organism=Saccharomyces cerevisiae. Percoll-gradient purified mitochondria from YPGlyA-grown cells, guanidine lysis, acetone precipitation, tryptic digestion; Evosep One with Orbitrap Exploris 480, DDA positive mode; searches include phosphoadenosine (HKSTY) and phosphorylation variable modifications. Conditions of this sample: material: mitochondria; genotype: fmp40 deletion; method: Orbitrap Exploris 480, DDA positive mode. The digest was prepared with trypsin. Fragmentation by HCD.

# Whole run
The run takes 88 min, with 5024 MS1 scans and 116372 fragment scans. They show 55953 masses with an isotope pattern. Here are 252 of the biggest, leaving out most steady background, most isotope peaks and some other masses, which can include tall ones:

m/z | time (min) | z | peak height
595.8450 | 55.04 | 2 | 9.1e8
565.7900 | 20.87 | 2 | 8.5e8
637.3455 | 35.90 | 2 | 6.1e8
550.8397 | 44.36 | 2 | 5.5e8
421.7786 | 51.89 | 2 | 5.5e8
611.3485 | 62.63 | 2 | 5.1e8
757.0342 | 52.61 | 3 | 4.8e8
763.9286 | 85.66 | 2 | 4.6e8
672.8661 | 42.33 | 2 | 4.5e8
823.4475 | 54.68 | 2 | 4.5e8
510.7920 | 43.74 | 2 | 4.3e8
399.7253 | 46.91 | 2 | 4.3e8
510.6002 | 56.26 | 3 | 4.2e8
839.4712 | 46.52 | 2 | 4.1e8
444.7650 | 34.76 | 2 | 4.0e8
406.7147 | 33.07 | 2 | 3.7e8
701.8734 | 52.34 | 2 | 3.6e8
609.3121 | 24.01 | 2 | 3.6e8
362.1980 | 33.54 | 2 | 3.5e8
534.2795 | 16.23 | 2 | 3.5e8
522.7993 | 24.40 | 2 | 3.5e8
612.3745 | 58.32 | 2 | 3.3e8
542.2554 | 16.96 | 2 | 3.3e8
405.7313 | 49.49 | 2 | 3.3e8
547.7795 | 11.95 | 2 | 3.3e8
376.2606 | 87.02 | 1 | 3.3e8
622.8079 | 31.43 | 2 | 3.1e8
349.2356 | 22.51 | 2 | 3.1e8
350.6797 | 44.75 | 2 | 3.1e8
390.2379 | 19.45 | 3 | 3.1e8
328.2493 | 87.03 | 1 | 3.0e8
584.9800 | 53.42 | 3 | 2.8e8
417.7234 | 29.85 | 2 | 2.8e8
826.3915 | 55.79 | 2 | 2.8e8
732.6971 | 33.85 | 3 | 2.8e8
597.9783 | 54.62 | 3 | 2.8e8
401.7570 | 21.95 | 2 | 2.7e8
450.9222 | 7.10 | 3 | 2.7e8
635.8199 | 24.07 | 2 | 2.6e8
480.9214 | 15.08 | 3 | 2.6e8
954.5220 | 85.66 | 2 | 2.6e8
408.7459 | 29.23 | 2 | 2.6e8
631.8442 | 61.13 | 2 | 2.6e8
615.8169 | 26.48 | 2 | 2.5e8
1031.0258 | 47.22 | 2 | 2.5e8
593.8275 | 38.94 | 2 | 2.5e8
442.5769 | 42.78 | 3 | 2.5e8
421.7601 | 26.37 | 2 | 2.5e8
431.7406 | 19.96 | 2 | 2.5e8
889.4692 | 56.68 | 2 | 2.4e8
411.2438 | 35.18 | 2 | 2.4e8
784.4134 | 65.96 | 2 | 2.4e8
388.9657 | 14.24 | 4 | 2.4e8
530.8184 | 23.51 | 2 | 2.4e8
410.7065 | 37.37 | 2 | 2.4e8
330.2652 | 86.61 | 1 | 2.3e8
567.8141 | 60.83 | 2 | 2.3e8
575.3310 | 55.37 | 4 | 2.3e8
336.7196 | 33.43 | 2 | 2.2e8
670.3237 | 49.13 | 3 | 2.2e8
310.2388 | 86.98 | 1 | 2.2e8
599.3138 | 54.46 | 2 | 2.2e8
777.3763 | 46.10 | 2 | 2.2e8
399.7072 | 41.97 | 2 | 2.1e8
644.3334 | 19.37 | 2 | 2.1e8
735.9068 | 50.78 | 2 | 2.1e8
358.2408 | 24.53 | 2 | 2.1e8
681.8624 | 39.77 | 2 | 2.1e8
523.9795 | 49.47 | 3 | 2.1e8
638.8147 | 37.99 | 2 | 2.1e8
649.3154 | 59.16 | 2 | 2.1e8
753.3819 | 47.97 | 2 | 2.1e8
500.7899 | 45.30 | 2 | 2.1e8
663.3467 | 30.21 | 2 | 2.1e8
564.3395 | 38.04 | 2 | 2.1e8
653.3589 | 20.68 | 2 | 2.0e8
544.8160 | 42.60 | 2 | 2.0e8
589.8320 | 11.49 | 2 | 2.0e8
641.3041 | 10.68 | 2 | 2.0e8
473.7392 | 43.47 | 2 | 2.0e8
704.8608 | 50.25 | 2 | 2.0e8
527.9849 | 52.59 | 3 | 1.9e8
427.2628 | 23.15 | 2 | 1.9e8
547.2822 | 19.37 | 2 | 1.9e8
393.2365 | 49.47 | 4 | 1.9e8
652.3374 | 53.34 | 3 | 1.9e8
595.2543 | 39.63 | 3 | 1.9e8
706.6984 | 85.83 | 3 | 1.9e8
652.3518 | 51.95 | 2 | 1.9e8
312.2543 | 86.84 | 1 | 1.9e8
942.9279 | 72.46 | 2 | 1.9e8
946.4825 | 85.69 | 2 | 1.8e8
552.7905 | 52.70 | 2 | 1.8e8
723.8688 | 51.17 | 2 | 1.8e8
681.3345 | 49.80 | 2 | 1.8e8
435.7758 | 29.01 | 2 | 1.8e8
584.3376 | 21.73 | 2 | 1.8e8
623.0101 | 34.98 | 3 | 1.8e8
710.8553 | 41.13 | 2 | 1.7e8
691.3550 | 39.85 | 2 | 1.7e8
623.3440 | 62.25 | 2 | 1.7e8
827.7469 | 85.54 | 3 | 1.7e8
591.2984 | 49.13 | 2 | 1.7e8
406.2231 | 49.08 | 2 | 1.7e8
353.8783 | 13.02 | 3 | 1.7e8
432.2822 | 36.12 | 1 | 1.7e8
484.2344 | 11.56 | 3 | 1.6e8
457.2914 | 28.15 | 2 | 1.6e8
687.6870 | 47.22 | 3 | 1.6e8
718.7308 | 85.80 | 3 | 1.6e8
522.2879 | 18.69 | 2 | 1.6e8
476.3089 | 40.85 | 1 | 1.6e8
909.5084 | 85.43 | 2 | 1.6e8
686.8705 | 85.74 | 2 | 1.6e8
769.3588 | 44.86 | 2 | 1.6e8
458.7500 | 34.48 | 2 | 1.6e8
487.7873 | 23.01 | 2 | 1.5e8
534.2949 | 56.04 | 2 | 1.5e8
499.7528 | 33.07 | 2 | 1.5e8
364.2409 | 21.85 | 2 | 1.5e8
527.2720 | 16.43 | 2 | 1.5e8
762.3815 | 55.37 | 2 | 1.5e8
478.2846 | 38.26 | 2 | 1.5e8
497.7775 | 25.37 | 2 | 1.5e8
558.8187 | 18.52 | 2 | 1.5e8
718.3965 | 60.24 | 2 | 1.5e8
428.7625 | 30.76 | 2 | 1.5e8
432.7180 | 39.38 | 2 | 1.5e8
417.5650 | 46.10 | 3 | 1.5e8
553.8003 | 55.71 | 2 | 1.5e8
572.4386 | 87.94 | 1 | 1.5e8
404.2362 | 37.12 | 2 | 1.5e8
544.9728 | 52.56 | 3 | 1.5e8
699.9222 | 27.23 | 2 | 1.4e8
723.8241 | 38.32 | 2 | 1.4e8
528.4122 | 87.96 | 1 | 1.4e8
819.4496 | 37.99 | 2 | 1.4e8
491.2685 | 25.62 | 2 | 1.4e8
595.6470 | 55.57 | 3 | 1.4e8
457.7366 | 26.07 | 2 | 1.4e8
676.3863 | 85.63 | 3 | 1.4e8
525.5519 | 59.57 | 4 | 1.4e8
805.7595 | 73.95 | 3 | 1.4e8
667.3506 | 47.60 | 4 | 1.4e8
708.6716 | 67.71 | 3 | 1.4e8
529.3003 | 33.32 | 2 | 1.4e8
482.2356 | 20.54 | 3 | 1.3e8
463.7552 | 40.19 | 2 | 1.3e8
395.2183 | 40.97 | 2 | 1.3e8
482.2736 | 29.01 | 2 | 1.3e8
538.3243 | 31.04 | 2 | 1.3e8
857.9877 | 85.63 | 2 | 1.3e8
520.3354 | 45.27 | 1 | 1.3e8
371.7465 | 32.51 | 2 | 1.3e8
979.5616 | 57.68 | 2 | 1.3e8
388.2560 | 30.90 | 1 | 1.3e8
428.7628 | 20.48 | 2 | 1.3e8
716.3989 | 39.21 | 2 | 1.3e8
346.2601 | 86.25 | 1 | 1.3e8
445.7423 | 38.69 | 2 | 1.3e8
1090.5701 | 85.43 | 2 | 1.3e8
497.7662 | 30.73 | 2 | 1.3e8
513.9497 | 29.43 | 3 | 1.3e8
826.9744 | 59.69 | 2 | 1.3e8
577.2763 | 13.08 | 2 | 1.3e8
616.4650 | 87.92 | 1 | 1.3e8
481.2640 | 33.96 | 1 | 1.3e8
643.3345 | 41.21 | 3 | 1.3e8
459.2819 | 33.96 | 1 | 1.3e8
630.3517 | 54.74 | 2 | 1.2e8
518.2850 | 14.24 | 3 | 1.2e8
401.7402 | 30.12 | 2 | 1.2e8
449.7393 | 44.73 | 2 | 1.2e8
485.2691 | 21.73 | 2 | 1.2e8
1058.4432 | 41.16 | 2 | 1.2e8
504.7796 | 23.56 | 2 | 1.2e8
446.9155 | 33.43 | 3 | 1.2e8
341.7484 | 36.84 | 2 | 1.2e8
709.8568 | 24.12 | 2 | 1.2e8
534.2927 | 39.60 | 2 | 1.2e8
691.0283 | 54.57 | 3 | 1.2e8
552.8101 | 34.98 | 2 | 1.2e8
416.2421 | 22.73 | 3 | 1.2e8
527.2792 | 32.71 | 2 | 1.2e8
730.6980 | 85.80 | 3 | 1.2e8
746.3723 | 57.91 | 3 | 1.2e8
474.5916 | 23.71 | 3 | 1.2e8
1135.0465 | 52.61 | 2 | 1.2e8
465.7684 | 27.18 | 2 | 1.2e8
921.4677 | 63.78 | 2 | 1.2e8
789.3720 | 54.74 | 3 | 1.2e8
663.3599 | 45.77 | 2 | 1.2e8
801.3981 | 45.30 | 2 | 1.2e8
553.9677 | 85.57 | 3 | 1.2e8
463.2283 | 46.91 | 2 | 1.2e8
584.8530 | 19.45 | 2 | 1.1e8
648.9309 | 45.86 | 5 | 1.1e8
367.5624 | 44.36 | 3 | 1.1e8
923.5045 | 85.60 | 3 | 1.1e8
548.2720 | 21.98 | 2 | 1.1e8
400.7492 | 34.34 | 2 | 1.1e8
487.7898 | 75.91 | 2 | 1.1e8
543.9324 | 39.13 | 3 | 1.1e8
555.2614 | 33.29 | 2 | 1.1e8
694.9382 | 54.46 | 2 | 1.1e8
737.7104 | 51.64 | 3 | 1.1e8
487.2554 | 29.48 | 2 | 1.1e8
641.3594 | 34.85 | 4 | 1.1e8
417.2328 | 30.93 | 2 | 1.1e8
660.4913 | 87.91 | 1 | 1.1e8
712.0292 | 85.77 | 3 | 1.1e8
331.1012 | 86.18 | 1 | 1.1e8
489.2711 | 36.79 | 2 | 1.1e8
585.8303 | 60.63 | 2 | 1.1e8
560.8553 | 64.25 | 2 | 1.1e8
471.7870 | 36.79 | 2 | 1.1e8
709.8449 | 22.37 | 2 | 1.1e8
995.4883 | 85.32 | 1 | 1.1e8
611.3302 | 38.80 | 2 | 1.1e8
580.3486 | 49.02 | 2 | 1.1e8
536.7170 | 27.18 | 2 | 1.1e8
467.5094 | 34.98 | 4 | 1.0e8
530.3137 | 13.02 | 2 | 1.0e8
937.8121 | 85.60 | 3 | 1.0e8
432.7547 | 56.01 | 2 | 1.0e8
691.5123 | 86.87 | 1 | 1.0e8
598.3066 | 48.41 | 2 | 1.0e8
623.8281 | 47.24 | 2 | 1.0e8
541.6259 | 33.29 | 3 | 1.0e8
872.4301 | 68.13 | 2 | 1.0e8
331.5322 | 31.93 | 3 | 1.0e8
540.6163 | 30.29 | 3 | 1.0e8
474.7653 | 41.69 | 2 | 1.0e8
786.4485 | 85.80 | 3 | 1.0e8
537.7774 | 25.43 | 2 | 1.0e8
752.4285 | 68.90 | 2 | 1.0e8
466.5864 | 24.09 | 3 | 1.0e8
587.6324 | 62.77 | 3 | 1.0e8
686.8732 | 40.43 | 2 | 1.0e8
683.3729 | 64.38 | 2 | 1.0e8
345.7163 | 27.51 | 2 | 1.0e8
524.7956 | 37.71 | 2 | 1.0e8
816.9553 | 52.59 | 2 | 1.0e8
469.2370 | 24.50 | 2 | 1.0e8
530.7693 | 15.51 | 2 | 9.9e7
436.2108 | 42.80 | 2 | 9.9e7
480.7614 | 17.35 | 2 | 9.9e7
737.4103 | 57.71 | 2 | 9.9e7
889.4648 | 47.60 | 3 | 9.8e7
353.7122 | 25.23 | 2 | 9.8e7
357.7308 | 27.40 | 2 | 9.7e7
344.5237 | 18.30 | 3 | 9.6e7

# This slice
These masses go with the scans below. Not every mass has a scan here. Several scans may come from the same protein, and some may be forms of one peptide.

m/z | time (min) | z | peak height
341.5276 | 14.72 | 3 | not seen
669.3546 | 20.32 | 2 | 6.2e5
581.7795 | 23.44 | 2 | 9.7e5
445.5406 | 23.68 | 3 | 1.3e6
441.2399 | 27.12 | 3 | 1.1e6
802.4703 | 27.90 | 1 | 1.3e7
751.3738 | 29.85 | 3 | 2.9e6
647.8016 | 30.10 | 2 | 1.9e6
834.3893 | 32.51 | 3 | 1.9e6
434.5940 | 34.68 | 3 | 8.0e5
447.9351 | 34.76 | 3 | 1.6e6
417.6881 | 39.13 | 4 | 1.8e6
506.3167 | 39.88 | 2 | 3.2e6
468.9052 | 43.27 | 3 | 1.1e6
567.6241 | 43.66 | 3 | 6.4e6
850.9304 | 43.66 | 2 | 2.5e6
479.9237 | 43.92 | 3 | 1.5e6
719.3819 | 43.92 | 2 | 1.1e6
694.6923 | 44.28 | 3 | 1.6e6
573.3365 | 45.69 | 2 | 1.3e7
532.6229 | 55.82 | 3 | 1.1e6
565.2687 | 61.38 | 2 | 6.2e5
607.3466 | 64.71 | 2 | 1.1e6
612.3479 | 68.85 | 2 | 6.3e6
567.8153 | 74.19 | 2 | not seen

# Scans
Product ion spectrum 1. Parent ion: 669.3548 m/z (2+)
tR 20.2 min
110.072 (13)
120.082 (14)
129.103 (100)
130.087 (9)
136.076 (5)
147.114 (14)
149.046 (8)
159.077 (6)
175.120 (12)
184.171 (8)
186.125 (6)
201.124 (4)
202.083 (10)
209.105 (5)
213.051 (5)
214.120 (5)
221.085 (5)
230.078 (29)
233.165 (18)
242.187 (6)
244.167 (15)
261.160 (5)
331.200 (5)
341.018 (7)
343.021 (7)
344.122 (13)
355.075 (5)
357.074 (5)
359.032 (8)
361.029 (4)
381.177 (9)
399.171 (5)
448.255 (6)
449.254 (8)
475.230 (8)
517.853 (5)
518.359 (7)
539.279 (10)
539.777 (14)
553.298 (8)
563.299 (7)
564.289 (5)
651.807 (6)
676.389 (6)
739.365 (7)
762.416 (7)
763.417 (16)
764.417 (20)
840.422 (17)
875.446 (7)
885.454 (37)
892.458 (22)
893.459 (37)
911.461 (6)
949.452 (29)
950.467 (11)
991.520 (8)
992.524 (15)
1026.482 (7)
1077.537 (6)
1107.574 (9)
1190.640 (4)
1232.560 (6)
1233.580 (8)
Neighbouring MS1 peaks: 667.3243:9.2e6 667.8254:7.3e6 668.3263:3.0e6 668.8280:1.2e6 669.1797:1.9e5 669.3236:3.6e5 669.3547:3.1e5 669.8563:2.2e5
Matched peaks: 147.11: y1+ | 244.17: y2+ | 331.20: y3+ | 949.45: y9+ | 475.23: y9++ | 1077.54: y10+ | 539.28: y10++ | 1190.64: y11+ | 261.16: b2+ | 129.10: y1-H2O+ | 130.09: y1-NH3+ | 885.45: y9-CH4SO+ | 233.17: a2+ | 120.08: F immonium
Candidate: FLKPM(ox)MATASPK 0.65 or FLKPMM(ox)ATASPK 0.35
Same sequence; the site is what is uncertain.

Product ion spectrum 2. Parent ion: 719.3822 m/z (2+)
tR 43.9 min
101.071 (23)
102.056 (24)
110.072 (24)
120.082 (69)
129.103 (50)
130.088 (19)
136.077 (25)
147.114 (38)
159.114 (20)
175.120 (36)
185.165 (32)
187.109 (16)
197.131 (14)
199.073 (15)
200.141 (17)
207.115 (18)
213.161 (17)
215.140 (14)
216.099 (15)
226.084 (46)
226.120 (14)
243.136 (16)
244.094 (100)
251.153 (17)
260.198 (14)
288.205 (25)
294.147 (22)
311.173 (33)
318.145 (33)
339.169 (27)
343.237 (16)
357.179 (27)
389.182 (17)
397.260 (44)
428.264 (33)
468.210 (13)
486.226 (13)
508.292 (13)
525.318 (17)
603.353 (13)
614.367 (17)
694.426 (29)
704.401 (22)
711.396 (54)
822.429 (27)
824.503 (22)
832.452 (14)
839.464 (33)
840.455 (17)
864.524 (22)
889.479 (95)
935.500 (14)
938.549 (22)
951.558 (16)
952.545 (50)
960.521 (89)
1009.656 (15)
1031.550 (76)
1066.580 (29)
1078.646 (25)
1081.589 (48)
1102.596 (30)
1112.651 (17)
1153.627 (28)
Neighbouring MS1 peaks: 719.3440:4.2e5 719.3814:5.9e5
Matched peaks: 147.11: y1+ | 260.20: y2+ | 397.26: y3+ | 525.32: y4+ | 711.40: y5+ | 839.46: y6+ | 952.55: y7+ | 1081.59: y8+ | 244.09: b2+ | 357.18: b3+ | 486.23: b4+ | 129.10: y1-H2O+ | 130.09: y1-NH3+ | 508.29: y4-NH3+ | 822.43: y6-NH3+ | 226.08: b2-H2O+ | 339.17: b3-H2O+ | 468.21: b4-H2O+ | 102.06: a1+ | 216.10: a2+ | 101.07: Q immonium | 110.07: H immonium
Candidate: ENIELQWQHLK 0.99

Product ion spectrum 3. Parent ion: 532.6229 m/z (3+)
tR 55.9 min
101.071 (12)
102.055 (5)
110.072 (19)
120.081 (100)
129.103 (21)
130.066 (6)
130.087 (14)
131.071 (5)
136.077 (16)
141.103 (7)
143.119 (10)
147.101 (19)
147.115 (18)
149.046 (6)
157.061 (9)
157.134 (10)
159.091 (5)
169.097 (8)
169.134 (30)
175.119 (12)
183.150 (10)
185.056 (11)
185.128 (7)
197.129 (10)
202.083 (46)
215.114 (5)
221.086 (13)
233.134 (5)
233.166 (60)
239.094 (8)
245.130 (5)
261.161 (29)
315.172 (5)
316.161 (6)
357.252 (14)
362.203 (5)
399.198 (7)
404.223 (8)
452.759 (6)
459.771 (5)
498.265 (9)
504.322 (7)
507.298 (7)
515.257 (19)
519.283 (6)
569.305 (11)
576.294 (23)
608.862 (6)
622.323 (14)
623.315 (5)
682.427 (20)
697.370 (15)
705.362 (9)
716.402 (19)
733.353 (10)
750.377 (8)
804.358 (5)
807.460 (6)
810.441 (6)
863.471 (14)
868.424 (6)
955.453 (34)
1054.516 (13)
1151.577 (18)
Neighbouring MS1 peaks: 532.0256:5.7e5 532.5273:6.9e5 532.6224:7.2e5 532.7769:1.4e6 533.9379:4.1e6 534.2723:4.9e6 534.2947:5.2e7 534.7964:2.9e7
Matched peaks: 147.12: y1+ | 519.28: y4+ | 705.36: y5+ | 868.42: y6+ | 955.45: y7+ | 1054.52: y8+ | 1151.58: y9+ | 576.29: y9++ | 261.16: b2+ | 129.10: y1-H2O+ | 130.09: y1-NH3+ | 233.17: a2+ | 102.06: E immonium | 120.08: F immonium | 136.08: Y immonium | 159.09: W immonium
Candidate: LFIAPVSYWKEDK 0.99
Probable second peptide in the scan: SNFPDFPLK [z=2] - 202.08: b2+ | 357.25: y3+ | 504.32: y4+ | 716.40: y6+ | 863.47: y7+

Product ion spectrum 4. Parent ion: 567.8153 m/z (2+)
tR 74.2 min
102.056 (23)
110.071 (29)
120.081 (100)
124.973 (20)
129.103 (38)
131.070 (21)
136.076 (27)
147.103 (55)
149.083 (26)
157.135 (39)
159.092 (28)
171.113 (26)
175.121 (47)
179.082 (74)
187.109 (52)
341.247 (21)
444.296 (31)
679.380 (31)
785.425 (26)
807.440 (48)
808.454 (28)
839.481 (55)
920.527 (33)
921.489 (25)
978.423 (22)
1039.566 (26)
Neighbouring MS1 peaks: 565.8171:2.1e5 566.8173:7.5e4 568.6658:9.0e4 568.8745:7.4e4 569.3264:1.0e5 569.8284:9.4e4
Matched peaks: no assignments
Candidate: none found

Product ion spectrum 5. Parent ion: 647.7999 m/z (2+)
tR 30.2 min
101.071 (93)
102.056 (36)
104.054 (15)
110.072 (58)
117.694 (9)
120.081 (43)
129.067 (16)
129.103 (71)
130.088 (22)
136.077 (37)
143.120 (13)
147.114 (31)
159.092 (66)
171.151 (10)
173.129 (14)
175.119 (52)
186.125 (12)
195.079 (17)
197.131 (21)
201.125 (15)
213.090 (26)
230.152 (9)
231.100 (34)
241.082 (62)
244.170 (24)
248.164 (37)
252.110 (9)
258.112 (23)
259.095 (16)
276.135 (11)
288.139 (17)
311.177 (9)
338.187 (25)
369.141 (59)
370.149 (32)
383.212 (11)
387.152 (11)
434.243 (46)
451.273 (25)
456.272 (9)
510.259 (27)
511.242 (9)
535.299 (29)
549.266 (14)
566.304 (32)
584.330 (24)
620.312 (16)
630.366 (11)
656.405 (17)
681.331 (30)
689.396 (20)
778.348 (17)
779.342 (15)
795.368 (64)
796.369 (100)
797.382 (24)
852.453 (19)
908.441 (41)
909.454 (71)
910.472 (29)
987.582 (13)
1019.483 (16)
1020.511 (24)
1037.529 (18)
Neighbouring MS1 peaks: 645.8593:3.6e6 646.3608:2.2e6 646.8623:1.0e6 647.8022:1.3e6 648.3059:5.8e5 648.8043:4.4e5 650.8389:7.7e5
Matched peaks: 175.12: y1+ | 338.19: y2+ | 451.27: y3+ | 566.30: y4+ | 681.33: y5+ | 795.37: y6+ | 908.44: y7+ | 259.10: b2+ | 387.15: b3+ | 434.24: y3-NH3+ | 549.27: y4-NH3+ | 778.35: y6-NH3+ | 1019.48: y8-NH3+ | 510.26: y8-NH3++ | 241.08: b2-H2O+ | 369.14: b3-H2O+ | 102.06: a1+ | 231.10: a2+ | 101.07: Q immonium | 136.08: Y immonium
Candidate: EEQLNDDLYR 0.99

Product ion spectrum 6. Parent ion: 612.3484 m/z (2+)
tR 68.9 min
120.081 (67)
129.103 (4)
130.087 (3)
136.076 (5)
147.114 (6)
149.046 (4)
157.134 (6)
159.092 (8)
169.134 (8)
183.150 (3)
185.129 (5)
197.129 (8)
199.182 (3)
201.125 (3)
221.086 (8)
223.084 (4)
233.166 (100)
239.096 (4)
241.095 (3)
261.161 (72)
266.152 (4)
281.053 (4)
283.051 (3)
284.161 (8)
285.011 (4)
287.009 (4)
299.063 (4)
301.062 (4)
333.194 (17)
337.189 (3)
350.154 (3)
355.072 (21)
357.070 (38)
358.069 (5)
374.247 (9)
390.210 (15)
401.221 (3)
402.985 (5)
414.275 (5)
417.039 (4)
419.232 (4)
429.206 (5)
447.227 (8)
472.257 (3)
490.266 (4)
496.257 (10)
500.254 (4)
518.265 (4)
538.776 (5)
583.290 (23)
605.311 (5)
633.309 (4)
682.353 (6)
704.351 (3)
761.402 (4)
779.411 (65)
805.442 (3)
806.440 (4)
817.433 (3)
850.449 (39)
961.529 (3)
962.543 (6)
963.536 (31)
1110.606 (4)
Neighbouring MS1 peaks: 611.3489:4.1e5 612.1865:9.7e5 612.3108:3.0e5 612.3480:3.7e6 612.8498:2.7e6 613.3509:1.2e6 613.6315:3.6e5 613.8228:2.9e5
Against scan 3, this peptide measures about 372.16 Da lighter. Recurring here: that scan's b2+ and y1+. Shifted by that mass: that scan's y5+ to 333.19 (y2+ here), y6+ to 496.26 (y3+ here), y7+ to 583.29 (y4+ here), y8+ to 682.35 (y5+ here), y9+ to 779.41 (y6+ here).
Matched peaks: 147.11: y1+ | 333.19: y2+ | 496.26: y3+ | 583.29: y4+ | 682.35: y5+ | 779.41: y6+ | 390.21: y6++ | 850.45: y7+ | 963.54: y8+ | 1110.61: y9+ | 261.16: b2+ | 374.25: b3+ | 129.10: y1-H2O+ | 130.09: y1-NH3+ | 761.40: y6-H2O+ | 233.17: a2+ | 157.13: int(IA-CO) | 169.13: int(PV-CO) | 185.13: int(IA) | 197.13: int(PV) | 266.15: int(PVS-H2O) | 284.16: int(PVS) | 350.15: int(YW) | 447.23: int(PVSY) | 633.31: int(PVSYW) | 120.08: F immonium | 136.08: Y immonium | 159.09: W immonium
Candidate: LFIAPVSYWK 0.99

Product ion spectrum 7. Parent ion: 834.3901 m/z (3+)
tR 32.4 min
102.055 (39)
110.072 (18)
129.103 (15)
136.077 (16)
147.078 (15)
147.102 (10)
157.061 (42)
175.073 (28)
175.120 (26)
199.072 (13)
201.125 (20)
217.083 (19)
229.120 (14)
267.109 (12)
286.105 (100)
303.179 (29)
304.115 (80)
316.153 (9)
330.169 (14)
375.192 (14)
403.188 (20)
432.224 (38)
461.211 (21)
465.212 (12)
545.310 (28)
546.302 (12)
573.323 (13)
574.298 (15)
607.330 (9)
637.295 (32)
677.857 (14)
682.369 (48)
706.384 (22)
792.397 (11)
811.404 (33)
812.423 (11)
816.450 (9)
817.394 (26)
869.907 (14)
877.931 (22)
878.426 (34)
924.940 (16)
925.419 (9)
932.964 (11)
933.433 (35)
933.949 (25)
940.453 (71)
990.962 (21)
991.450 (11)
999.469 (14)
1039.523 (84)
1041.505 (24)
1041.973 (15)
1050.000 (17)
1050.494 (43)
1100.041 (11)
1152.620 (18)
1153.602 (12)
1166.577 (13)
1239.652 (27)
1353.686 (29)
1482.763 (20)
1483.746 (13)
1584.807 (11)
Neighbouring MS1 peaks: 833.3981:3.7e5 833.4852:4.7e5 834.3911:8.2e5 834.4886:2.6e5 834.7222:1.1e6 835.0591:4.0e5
Matched peaks: 175.12: y1+ | 303.18: y2+ | 432.22: y3+ | 545.31: y4+ | 682.37: y5+ | 811.40: y6+ | 940.45: y7+ | 1039.52: y8+ | 1152.62: y9+ | 1239.65: y10+ | 1353.69: y11+ | 792.40: y13++ | 877.93: y15++ | 999.47: y17++ | 1050.00: y18++ | 175.07: b2+ | 304.12: b3+ | 403.19: b4+ | 932.96: y16-H2O++ | 933.43: y16-NH3++ | 990.96: y17-NH3++ | 157.06: b2-H2O+ | 286.11: b3-H2O+ | 147.08: a2+ | 375.19: a4+ | 199.07: int(SE-H2O) | 201.13: int(VT) | 217.08: int(SE) | 229.12: int(EV) | 267.11: int(EH) | 316.15: int(SEV) | 330.17: int(EVT) | 102.06: E immonium | 110.07: H immonium | 878.43: y15++ iso1
Candidate: SSEVTDQGNTENSIVEEHIEQR 0.99

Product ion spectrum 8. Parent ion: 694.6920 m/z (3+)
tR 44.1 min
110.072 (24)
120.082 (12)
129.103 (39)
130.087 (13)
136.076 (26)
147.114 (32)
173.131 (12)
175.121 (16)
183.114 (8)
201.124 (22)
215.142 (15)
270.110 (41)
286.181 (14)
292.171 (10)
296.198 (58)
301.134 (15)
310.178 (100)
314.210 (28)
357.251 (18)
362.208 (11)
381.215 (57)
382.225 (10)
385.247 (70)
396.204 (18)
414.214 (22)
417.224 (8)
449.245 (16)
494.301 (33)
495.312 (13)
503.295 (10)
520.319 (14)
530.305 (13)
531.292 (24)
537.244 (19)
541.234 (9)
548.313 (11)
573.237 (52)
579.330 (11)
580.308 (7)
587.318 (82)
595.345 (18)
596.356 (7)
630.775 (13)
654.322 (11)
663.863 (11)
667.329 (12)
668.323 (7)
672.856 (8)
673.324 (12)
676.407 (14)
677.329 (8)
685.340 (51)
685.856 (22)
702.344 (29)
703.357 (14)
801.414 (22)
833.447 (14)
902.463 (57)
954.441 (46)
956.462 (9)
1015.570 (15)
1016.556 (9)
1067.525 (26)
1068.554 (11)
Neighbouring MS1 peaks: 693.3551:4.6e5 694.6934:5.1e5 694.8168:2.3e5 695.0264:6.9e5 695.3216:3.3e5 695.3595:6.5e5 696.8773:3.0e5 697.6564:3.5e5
Matched peaks: 147.11: y1+ | 362.21: y4+ | 587.32: y6+ | 702.34: y7+ | 801.41: y8+ | 902.46: y9+ | 301.13: b2+ | 414.21: b3+ | 685.34: b6+ | 954.44: b9+ | 1067.53: b10+ | 129.10: y1-H2O+ | 130.09: y1-NH3+ | 201.12: y2-NH3+ | 396.20: b3-H2O+ | 667.33: b6-H2O+ | 270.11: int(PGD) | 296.20: int(ITV-H2O) | 314.21: int(ITV) | 110.07: H immonium | 136.08: Y immonium
Candidate: HYLPSSPGDIITVDPQSGAK 0.99

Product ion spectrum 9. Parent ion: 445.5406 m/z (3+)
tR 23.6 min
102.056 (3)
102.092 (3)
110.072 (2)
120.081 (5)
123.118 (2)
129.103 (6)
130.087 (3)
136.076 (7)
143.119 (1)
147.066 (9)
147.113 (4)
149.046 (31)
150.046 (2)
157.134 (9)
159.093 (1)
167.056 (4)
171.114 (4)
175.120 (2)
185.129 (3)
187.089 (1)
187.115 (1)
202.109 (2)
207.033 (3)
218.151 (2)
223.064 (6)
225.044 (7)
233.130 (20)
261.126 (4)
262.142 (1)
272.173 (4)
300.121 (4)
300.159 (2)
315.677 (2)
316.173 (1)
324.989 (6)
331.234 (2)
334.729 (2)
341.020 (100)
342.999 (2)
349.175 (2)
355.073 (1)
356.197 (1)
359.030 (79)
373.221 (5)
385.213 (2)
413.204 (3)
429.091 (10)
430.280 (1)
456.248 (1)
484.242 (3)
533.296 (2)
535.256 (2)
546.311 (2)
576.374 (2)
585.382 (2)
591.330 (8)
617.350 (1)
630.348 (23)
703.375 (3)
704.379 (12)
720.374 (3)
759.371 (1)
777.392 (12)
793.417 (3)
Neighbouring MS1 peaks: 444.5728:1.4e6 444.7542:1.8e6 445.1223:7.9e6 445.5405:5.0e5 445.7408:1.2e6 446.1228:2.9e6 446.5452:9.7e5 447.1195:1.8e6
Matched peaks: 147.11: y1+ | 262.14: y2+ | 349.18: y3+ | 535.26: y4+ | 129.10: y1-H2O+ | 130.09: y1-NH3+ | 759.37: y6-NH3+ | 102.06: E immonium | 110.07: H immonium | 136.08: Y immonium | 159.09: W immonium
Candidate: YHEEQIWSDK 0.90

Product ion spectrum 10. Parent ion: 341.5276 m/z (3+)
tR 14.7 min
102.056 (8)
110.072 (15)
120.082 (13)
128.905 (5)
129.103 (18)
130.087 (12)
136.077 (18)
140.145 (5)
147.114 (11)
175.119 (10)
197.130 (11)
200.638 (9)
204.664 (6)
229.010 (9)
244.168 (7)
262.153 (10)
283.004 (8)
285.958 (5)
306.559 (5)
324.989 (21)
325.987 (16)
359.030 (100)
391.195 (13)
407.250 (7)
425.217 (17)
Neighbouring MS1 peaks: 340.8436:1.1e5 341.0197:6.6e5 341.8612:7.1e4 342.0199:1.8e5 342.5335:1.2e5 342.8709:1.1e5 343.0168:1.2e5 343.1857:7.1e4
Matched peaks: 175.12: y1+ | 262.15: y2+ | 425.22: y3+ | 391.20: y6++ | 102.06: E immonium | 136.08: Y immonium
Candidate: KLNELYSR 0.80 or something unlisted 0.20

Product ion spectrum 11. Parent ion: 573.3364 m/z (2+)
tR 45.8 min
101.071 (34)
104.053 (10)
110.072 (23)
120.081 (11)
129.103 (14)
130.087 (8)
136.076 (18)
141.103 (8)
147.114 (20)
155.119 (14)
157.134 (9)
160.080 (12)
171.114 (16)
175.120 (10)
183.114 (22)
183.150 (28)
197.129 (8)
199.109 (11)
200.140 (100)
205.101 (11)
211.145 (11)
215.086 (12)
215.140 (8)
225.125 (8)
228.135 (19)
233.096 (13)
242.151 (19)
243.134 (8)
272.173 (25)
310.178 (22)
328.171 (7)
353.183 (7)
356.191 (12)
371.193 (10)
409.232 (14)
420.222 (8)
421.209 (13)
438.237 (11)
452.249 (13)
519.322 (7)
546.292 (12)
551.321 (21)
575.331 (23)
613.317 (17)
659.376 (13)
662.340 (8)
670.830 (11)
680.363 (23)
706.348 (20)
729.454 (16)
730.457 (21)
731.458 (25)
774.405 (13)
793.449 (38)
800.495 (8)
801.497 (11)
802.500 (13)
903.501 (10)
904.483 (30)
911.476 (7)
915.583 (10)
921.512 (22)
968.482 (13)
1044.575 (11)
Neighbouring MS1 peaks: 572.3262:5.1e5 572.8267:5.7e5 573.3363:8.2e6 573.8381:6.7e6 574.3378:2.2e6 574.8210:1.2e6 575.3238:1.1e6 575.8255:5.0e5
Matched peaks: 147.11: y1+ | 519.32: y5+ | 729.45: y7+ | 800.50: y8+ | 233.10: b2+ | 129.10: y1-H2O+ | 130.09: y1-NH3+ | 215.09: b2-H2O+ | 328.17: b3-H2O+ | 205.10: a2+ | 104.05: M immonium
Candidate: MTIAPITGTIK 0.90

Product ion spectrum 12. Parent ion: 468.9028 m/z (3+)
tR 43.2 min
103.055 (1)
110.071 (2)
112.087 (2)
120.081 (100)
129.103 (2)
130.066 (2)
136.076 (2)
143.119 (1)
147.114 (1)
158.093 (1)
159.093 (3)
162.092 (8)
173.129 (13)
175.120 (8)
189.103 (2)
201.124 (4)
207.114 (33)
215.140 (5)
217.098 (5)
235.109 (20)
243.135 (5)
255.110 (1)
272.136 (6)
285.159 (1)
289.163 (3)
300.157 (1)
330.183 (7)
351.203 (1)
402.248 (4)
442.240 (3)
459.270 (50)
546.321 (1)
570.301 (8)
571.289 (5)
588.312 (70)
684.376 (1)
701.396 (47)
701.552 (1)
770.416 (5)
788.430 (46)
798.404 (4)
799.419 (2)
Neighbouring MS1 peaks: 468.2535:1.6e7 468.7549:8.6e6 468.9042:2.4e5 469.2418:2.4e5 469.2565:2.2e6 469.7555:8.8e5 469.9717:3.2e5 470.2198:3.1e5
Matched peaks: 147.11: y1+ | 546.32: y5+ | 129.10: y1-H2O+ | 110.07: H immonium | 136.08: Y immonium | 159.09: W immonium
Candidate: HDGLWSYTIGQK 0.60 or something unlisted 0.40

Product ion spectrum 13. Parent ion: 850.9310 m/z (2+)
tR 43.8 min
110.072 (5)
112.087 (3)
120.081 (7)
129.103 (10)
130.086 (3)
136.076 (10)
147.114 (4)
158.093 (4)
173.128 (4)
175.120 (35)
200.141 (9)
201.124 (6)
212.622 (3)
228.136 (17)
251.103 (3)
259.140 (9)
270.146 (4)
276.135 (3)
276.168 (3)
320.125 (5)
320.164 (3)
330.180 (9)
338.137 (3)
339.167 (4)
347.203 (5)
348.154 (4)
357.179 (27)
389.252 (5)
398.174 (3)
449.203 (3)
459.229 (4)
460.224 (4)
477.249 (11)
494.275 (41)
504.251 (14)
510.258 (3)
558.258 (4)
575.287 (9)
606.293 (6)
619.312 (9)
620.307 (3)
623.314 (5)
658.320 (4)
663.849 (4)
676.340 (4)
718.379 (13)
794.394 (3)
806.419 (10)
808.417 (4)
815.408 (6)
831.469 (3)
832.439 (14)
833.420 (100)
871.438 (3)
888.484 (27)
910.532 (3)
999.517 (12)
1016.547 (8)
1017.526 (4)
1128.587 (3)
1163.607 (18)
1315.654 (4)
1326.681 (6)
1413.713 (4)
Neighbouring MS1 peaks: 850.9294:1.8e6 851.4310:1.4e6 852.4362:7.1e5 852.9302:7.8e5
Matched peaks: 147.11: y1+ | 389.25: y3+ | 619.31: y5+ | 718.38: y6+ | 831.47: y7+ | 888.48: y8+ | 1016.55: y9+ | 1163.61: y10+ | 1326.68: y11+ | 663.85: y11++ | 1413.71: y12+ | 794.39: y14++ | 201.12: b2+ | 129.10: y1-H2O+ | 130.09: y1-NH3+ | 999.52: y9-NH3+ | 270.15: b3-H2O+ | 357.18: b4-H2O+ | 173.13: a2+ | 320.13: int(SSY-H2O) | 338.14: int(SSY) | 398.17: int(SYF) | 120.08: F immonium | 136.08: Y immonium
Candidate: LSSSYFQGIVDDNKK 0.99

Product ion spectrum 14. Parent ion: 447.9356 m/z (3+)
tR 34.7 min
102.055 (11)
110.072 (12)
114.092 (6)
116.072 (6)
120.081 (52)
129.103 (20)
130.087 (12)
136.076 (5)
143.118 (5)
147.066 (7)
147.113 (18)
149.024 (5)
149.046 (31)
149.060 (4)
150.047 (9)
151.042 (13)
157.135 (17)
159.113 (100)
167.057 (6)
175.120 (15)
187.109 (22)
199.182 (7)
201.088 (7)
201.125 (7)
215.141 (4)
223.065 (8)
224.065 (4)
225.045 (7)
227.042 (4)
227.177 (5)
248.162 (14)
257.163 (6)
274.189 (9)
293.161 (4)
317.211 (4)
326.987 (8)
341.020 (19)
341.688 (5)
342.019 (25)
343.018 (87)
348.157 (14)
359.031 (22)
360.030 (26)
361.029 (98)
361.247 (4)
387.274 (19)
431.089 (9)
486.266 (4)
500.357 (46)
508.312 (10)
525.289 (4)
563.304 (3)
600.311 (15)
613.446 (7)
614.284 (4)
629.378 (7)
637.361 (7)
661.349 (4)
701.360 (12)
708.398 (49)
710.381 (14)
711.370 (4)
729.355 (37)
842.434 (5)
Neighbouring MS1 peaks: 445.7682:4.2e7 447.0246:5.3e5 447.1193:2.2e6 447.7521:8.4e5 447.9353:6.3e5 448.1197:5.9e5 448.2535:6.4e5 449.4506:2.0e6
Matched peaks: 175.12: y1+ | 274.19: y2+ | 387.27: y3+ | 500.36: y4+ | 613.45: y5+ | 486.27: b4+ | 600.31: b5+ | 729.36: b6+ | 842.43: b7+ | 257.16: y2-NH3+ | 701.36: a6+ | 102.06: E immonium
Candidate: LRDTNEILIVR 0.99

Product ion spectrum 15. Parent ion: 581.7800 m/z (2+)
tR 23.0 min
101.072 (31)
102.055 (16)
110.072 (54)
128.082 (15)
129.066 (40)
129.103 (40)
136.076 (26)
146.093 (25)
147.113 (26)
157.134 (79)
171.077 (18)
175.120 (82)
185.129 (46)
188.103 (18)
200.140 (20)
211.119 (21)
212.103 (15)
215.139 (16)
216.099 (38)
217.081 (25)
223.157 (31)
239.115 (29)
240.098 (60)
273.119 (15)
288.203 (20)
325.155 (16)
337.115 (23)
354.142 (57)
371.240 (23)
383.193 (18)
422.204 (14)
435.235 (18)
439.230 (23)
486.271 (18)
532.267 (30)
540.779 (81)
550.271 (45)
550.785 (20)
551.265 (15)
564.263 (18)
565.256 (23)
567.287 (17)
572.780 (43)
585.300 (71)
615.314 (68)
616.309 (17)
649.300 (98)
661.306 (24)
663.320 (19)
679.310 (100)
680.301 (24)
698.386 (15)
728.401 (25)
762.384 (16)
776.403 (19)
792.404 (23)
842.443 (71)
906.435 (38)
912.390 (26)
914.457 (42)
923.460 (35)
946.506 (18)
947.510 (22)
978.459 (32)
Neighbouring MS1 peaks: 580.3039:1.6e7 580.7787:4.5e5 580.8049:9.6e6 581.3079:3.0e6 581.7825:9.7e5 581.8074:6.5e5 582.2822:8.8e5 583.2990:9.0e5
Matched peaks: 175.12: y1+ | 288.20: y2+ | 435.24: y3+ | 550.27: y4+ | 679.31: y5+ | 906.44: y7+ | 371.24: y3-CH4SO+ | 486.27: y4-CH4SO+ | 615.31: y5-CH4SO+ | 661.31: y5-H2O+ | 842.44: y7-CH4SO+ | 239.12: b2-H2O+ | 240.10: b2-NH3+ | 354.14: b3-NH3+ | 101.07: a1+ | 572.78: precursor-H2O++ | 102.06: E immonium
Candidate: QQNIEDM(ox)LR 0.99

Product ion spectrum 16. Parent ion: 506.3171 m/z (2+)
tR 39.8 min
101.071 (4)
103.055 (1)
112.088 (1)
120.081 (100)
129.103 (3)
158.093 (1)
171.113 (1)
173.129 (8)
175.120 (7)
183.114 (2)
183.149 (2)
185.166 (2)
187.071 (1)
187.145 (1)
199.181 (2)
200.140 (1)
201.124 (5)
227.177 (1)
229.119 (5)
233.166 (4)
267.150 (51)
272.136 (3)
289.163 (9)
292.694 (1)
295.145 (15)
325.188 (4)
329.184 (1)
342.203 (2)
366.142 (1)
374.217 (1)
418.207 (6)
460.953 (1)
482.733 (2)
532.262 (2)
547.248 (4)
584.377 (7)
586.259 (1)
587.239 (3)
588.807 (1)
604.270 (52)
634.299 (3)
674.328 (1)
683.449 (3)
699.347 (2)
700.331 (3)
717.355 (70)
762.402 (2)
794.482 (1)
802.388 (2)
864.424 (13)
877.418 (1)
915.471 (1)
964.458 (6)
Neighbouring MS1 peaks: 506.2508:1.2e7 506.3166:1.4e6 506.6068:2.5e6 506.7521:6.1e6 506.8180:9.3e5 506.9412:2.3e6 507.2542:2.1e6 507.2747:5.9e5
Matched peaks: 584.38: y5+ | 292.69: y5++ | 683.45: y6+ | 201.12: b2+ | 329.18: b3+ | 129.10: y1-H2O+ | 794.48: y7-NH3+ | 183.11: b2-H2O+ | 173.13: a2+ | 101.07: Q immonium
Candidate: SLQVPVQIK 0.90

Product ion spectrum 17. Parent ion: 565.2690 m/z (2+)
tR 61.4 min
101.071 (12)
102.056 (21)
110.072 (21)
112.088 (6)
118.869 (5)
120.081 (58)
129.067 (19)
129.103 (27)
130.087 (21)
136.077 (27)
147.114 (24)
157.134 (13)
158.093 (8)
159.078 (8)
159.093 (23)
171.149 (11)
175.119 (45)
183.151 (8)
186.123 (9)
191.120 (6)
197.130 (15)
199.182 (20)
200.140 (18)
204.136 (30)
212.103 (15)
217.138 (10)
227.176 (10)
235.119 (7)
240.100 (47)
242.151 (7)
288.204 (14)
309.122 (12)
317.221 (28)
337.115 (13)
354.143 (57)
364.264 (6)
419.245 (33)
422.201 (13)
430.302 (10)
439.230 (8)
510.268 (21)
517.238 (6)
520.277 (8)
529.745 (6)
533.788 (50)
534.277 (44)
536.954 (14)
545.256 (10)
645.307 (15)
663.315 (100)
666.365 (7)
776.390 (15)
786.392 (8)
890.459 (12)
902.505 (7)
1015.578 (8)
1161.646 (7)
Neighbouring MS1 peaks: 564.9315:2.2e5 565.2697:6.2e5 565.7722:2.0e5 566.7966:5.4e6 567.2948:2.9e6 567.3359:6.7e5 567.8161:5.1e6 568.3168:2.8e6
Matched peaks: 175.12: y1+ | 288.20: y2+ | 419.25: y3+ | 534.28: y4+ | 663.32: y5+ | 776.39: y6+ | 240.10: b2+ | 354.14: b3+ | 158.09: y1-NH3+ | 517.24: y4-NH3+ | 645.31: y5-H2O+ | 337.12: b3-NH3+ | 212.10: a2+ | 101.07: Q immonium | 102.06: E immonium | 112.09: R-NH3 immonium
Candidate: (pyro)-QQNIEDMLR 0.90

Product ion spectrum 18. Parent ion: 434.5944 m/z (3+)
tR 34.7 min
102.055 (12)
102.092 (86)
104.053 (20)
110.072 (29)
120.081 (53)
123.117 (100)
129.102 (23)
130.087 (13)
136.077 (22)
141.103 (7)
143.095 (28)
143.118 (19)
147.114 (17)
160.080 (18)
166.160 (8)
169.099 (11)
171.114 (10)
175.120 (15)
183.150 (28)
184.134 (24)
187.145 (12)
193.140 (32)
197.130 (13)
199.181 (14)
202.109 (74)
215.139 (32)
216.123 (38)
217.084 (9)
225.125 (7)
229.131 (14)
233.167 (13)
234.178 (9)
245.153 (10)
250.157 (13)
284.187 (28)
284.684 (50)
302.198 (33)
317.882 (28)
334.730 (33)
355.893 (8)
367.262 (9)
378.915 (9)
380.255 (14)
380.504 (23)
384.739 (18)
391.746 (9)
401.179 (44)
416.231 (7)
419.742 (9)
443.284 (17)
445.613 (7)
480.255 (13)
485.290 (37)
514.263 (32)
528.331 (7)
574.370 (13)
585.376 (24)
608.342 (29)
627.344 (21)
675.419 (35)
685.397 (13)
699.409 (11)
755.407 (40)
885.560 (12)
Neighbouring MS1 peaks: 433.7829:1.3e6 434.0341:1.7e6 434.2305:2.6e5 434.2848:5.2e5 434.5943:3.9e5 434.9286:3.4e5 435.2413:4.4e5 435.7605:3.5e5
Matched peaks: 175.12: y1+ | 574.37: y5+ | 675.42: y6+ | 885.56: y8+ | 443.28: y8++ | 514.26: b5+ | 627.34: b6+ | 104.05: M immonium
Candidate: MTIAPITGTIKR 0.90

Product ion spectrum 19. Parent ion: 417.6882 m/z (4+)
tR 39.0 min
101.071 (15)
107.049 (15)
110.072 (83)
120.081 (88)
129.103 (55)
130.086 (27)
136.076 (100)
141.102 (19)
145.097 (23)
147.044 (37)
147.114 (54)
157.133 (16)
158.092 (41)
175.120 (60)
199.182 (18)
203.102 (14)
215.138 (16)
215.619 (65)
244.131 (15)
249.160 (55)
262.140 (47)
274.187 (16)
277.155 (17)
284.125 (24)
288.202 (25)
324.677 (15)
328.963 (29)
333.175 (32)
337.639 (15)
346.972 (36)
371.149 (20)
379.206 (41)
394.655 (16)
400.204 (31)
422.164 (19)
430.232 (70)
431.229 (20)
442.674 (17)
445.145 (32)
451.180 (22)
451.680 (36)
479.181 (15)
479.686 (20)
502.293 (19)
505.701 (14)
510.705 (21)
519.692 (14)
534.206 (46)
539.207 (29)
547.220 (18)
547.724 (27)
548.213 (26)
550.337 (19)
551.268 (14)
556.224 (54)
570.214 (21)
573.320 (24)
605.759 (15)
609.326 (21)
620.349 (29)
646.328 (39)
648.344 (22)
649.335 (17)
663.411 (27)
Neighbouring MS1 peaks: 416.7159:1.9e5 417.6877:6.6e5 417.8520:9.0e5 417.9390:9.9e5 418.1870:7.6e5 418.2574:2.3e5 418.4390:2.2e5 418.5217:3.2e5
Matched peaks: no assignments
Candidate: no reliable match

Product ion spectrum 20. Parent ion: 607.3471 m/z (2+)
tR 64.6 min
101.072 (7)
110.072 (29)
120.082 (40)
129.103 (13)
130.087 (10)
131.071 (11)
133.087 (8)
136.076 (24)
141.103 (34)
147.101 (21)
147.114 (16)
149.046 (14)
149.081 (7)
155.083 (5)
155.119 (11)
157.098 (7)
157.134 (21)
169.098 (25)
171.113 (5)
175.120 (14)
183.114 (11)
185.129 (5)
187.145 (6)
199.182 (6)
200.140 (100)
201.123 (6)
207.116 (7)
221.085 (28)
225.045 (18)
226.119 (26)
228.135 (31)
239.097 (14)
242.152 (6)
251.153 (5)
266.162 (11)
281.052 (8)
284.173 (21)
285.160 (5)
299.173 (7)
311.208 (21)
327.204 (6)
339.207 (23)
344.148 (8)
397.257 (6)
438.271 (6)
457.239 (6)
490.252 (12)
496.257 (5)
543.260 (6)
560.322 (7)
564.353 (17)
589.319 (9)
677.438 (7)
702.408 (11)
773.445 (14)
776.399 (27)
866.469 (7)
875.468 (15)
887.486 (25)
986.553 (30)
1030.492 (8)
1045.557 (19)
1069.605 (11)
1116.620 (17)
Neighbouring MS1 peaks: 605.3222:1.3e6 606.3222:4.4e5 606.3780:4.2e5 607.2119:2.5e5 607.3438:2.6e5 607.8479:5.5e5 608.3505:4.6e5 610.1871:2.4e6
Matched peaks: no assignments
Candidate: unknown

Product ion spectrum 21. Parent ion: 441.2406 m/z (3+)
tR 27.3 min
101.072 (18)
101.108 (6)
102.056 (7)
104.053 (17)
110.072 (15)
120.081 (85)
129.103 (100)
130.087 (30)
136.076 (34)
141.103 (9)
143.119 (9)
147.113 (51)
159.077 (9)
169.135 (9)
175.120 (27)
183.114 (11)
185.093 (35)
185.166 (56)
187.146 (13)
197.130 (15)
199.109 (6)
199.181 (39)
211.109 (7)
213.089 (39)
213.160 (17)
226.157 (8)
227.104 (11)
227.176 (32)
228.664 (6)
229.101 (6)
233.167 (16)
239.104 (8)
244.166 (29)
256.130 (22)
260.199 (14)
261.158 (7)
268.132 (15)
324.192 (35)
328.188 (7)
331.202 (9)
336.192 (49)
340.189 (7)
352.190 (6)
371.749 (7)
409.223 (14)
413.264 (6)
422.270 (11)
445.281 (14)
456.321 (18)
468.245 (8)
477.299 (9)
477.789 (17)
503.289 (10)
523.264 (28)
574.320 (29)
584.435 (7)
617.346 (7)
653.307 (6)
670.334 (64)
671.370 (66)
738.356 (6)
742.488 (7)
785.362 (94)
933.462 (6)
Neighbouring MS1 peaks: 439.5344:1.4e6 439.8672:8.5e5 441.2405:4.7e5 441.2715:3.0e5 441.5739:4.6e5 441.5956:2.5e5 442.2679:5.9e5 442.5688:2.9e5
Matched peaks: 147.11: y1+ | 244.17: y2+ | 331.20: y3+ | 503.29: y5+ | 574.32: y6+ | 933.46: y9+ | 261.16: b2+ | 617.35: b5+ | 129.10: y1-H2O+ | 130.09: y1-NH3+ | 226.16: y2-H2O+ | 233.17: a2+ | 256.13: int(ASP) | 101.11: K immonium | 104.05: M immonium | 120.08: F immonium
Candidate: FLKPMMATASPK 0.99

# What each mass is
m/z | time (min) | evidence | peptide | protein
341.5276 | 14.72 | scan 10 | KLNELYSR (uncertain) | SHE9, if the peptide is right
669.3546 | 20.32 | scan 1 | FLKPM(ox)MATASPK (site uncertain) | ATP10
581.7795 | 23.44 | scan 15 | QQNIEDM(ox)LR | ATP10
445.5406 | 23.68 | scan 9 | YHEEQIWSDK | SHE9
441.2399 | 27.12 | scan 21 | FLKPMMATASPK | ATP10
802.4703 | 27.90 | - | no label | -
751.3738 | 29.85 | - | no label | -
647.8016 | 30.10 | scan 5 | EEQLNDDLYR | SHE9
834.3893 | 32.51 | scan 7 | SSEVTDQGNTENSIVEEHIEQR | SHE9
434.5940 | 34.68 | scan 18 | MTIAPITGTIKR | COX9
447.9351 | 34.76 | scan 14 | LRDTNEILIVR | SLM3
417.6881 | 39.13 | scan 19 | no label | -
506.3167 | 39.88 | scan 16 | SLQVPVQIK | SLM3
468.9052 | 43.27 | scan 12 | HDGLWSYTIGQK (uncertain) | SLM3, if the peptide is right
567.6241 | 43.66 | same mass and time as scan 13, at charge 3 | LSSSYFQGIVDDNKK | ATP10
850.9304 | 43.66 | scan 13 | LSSSYFQGIVDDNKK | ATP10
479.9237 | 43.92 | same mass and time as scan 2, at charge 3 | ENIELQWQHLK | SHE9
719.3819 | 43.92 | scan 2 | ENIELQWQHLK | SHE9
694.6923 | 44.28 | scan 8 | HYLPSSPGDIITVDPQSGAK | SLM3
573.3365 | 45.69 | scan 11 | MTIAPITGTIK | COX9
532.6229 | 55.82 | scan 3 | LFIAPVSYWKEDK | ATP10
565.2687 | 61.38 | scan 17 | (pyro)-QQNIEDMLR | ATP10
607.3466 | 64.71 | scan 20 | no label | -
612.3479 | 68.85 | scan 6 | LFIAPVSYWK | ATP10
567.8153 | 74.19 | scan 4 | no label | -

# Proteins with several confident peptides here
- Scans 1, 3, 6, 13, 15, 17 and 21: 5 peptides of Mitochondrial ATPase complex subunit ATP10 (ATP10, P18496). These scans cover residues 22-33, 100-112, 129-137 and 154-168 of its 279 residues.
- Scans 2, 5, 7 and 9: 4 peptides of Sensitive to high expression protein 9, mitochondrial (SHE9, Q04172). These scans cover residues 64-74, 266-275, 281-290 and 356-377 of its 456 residues. Scan 10 may belong here too.
- Scans 8, 14 and 16: 3 peptides of Mitochondrial tRNA-specific 2-thiouridylase 1 (SLM3, Q12093). These scans cover residues 245-264, 303-313 and 355-363 of its 417 residues. Scan 12 may belong here too.
- Scans 11 and 18: 2 peptides of Cytochrome c oxidase subunit 9, mitochondrial (COX9, P07255). These scans cover residues 1-12 of its 59 residues.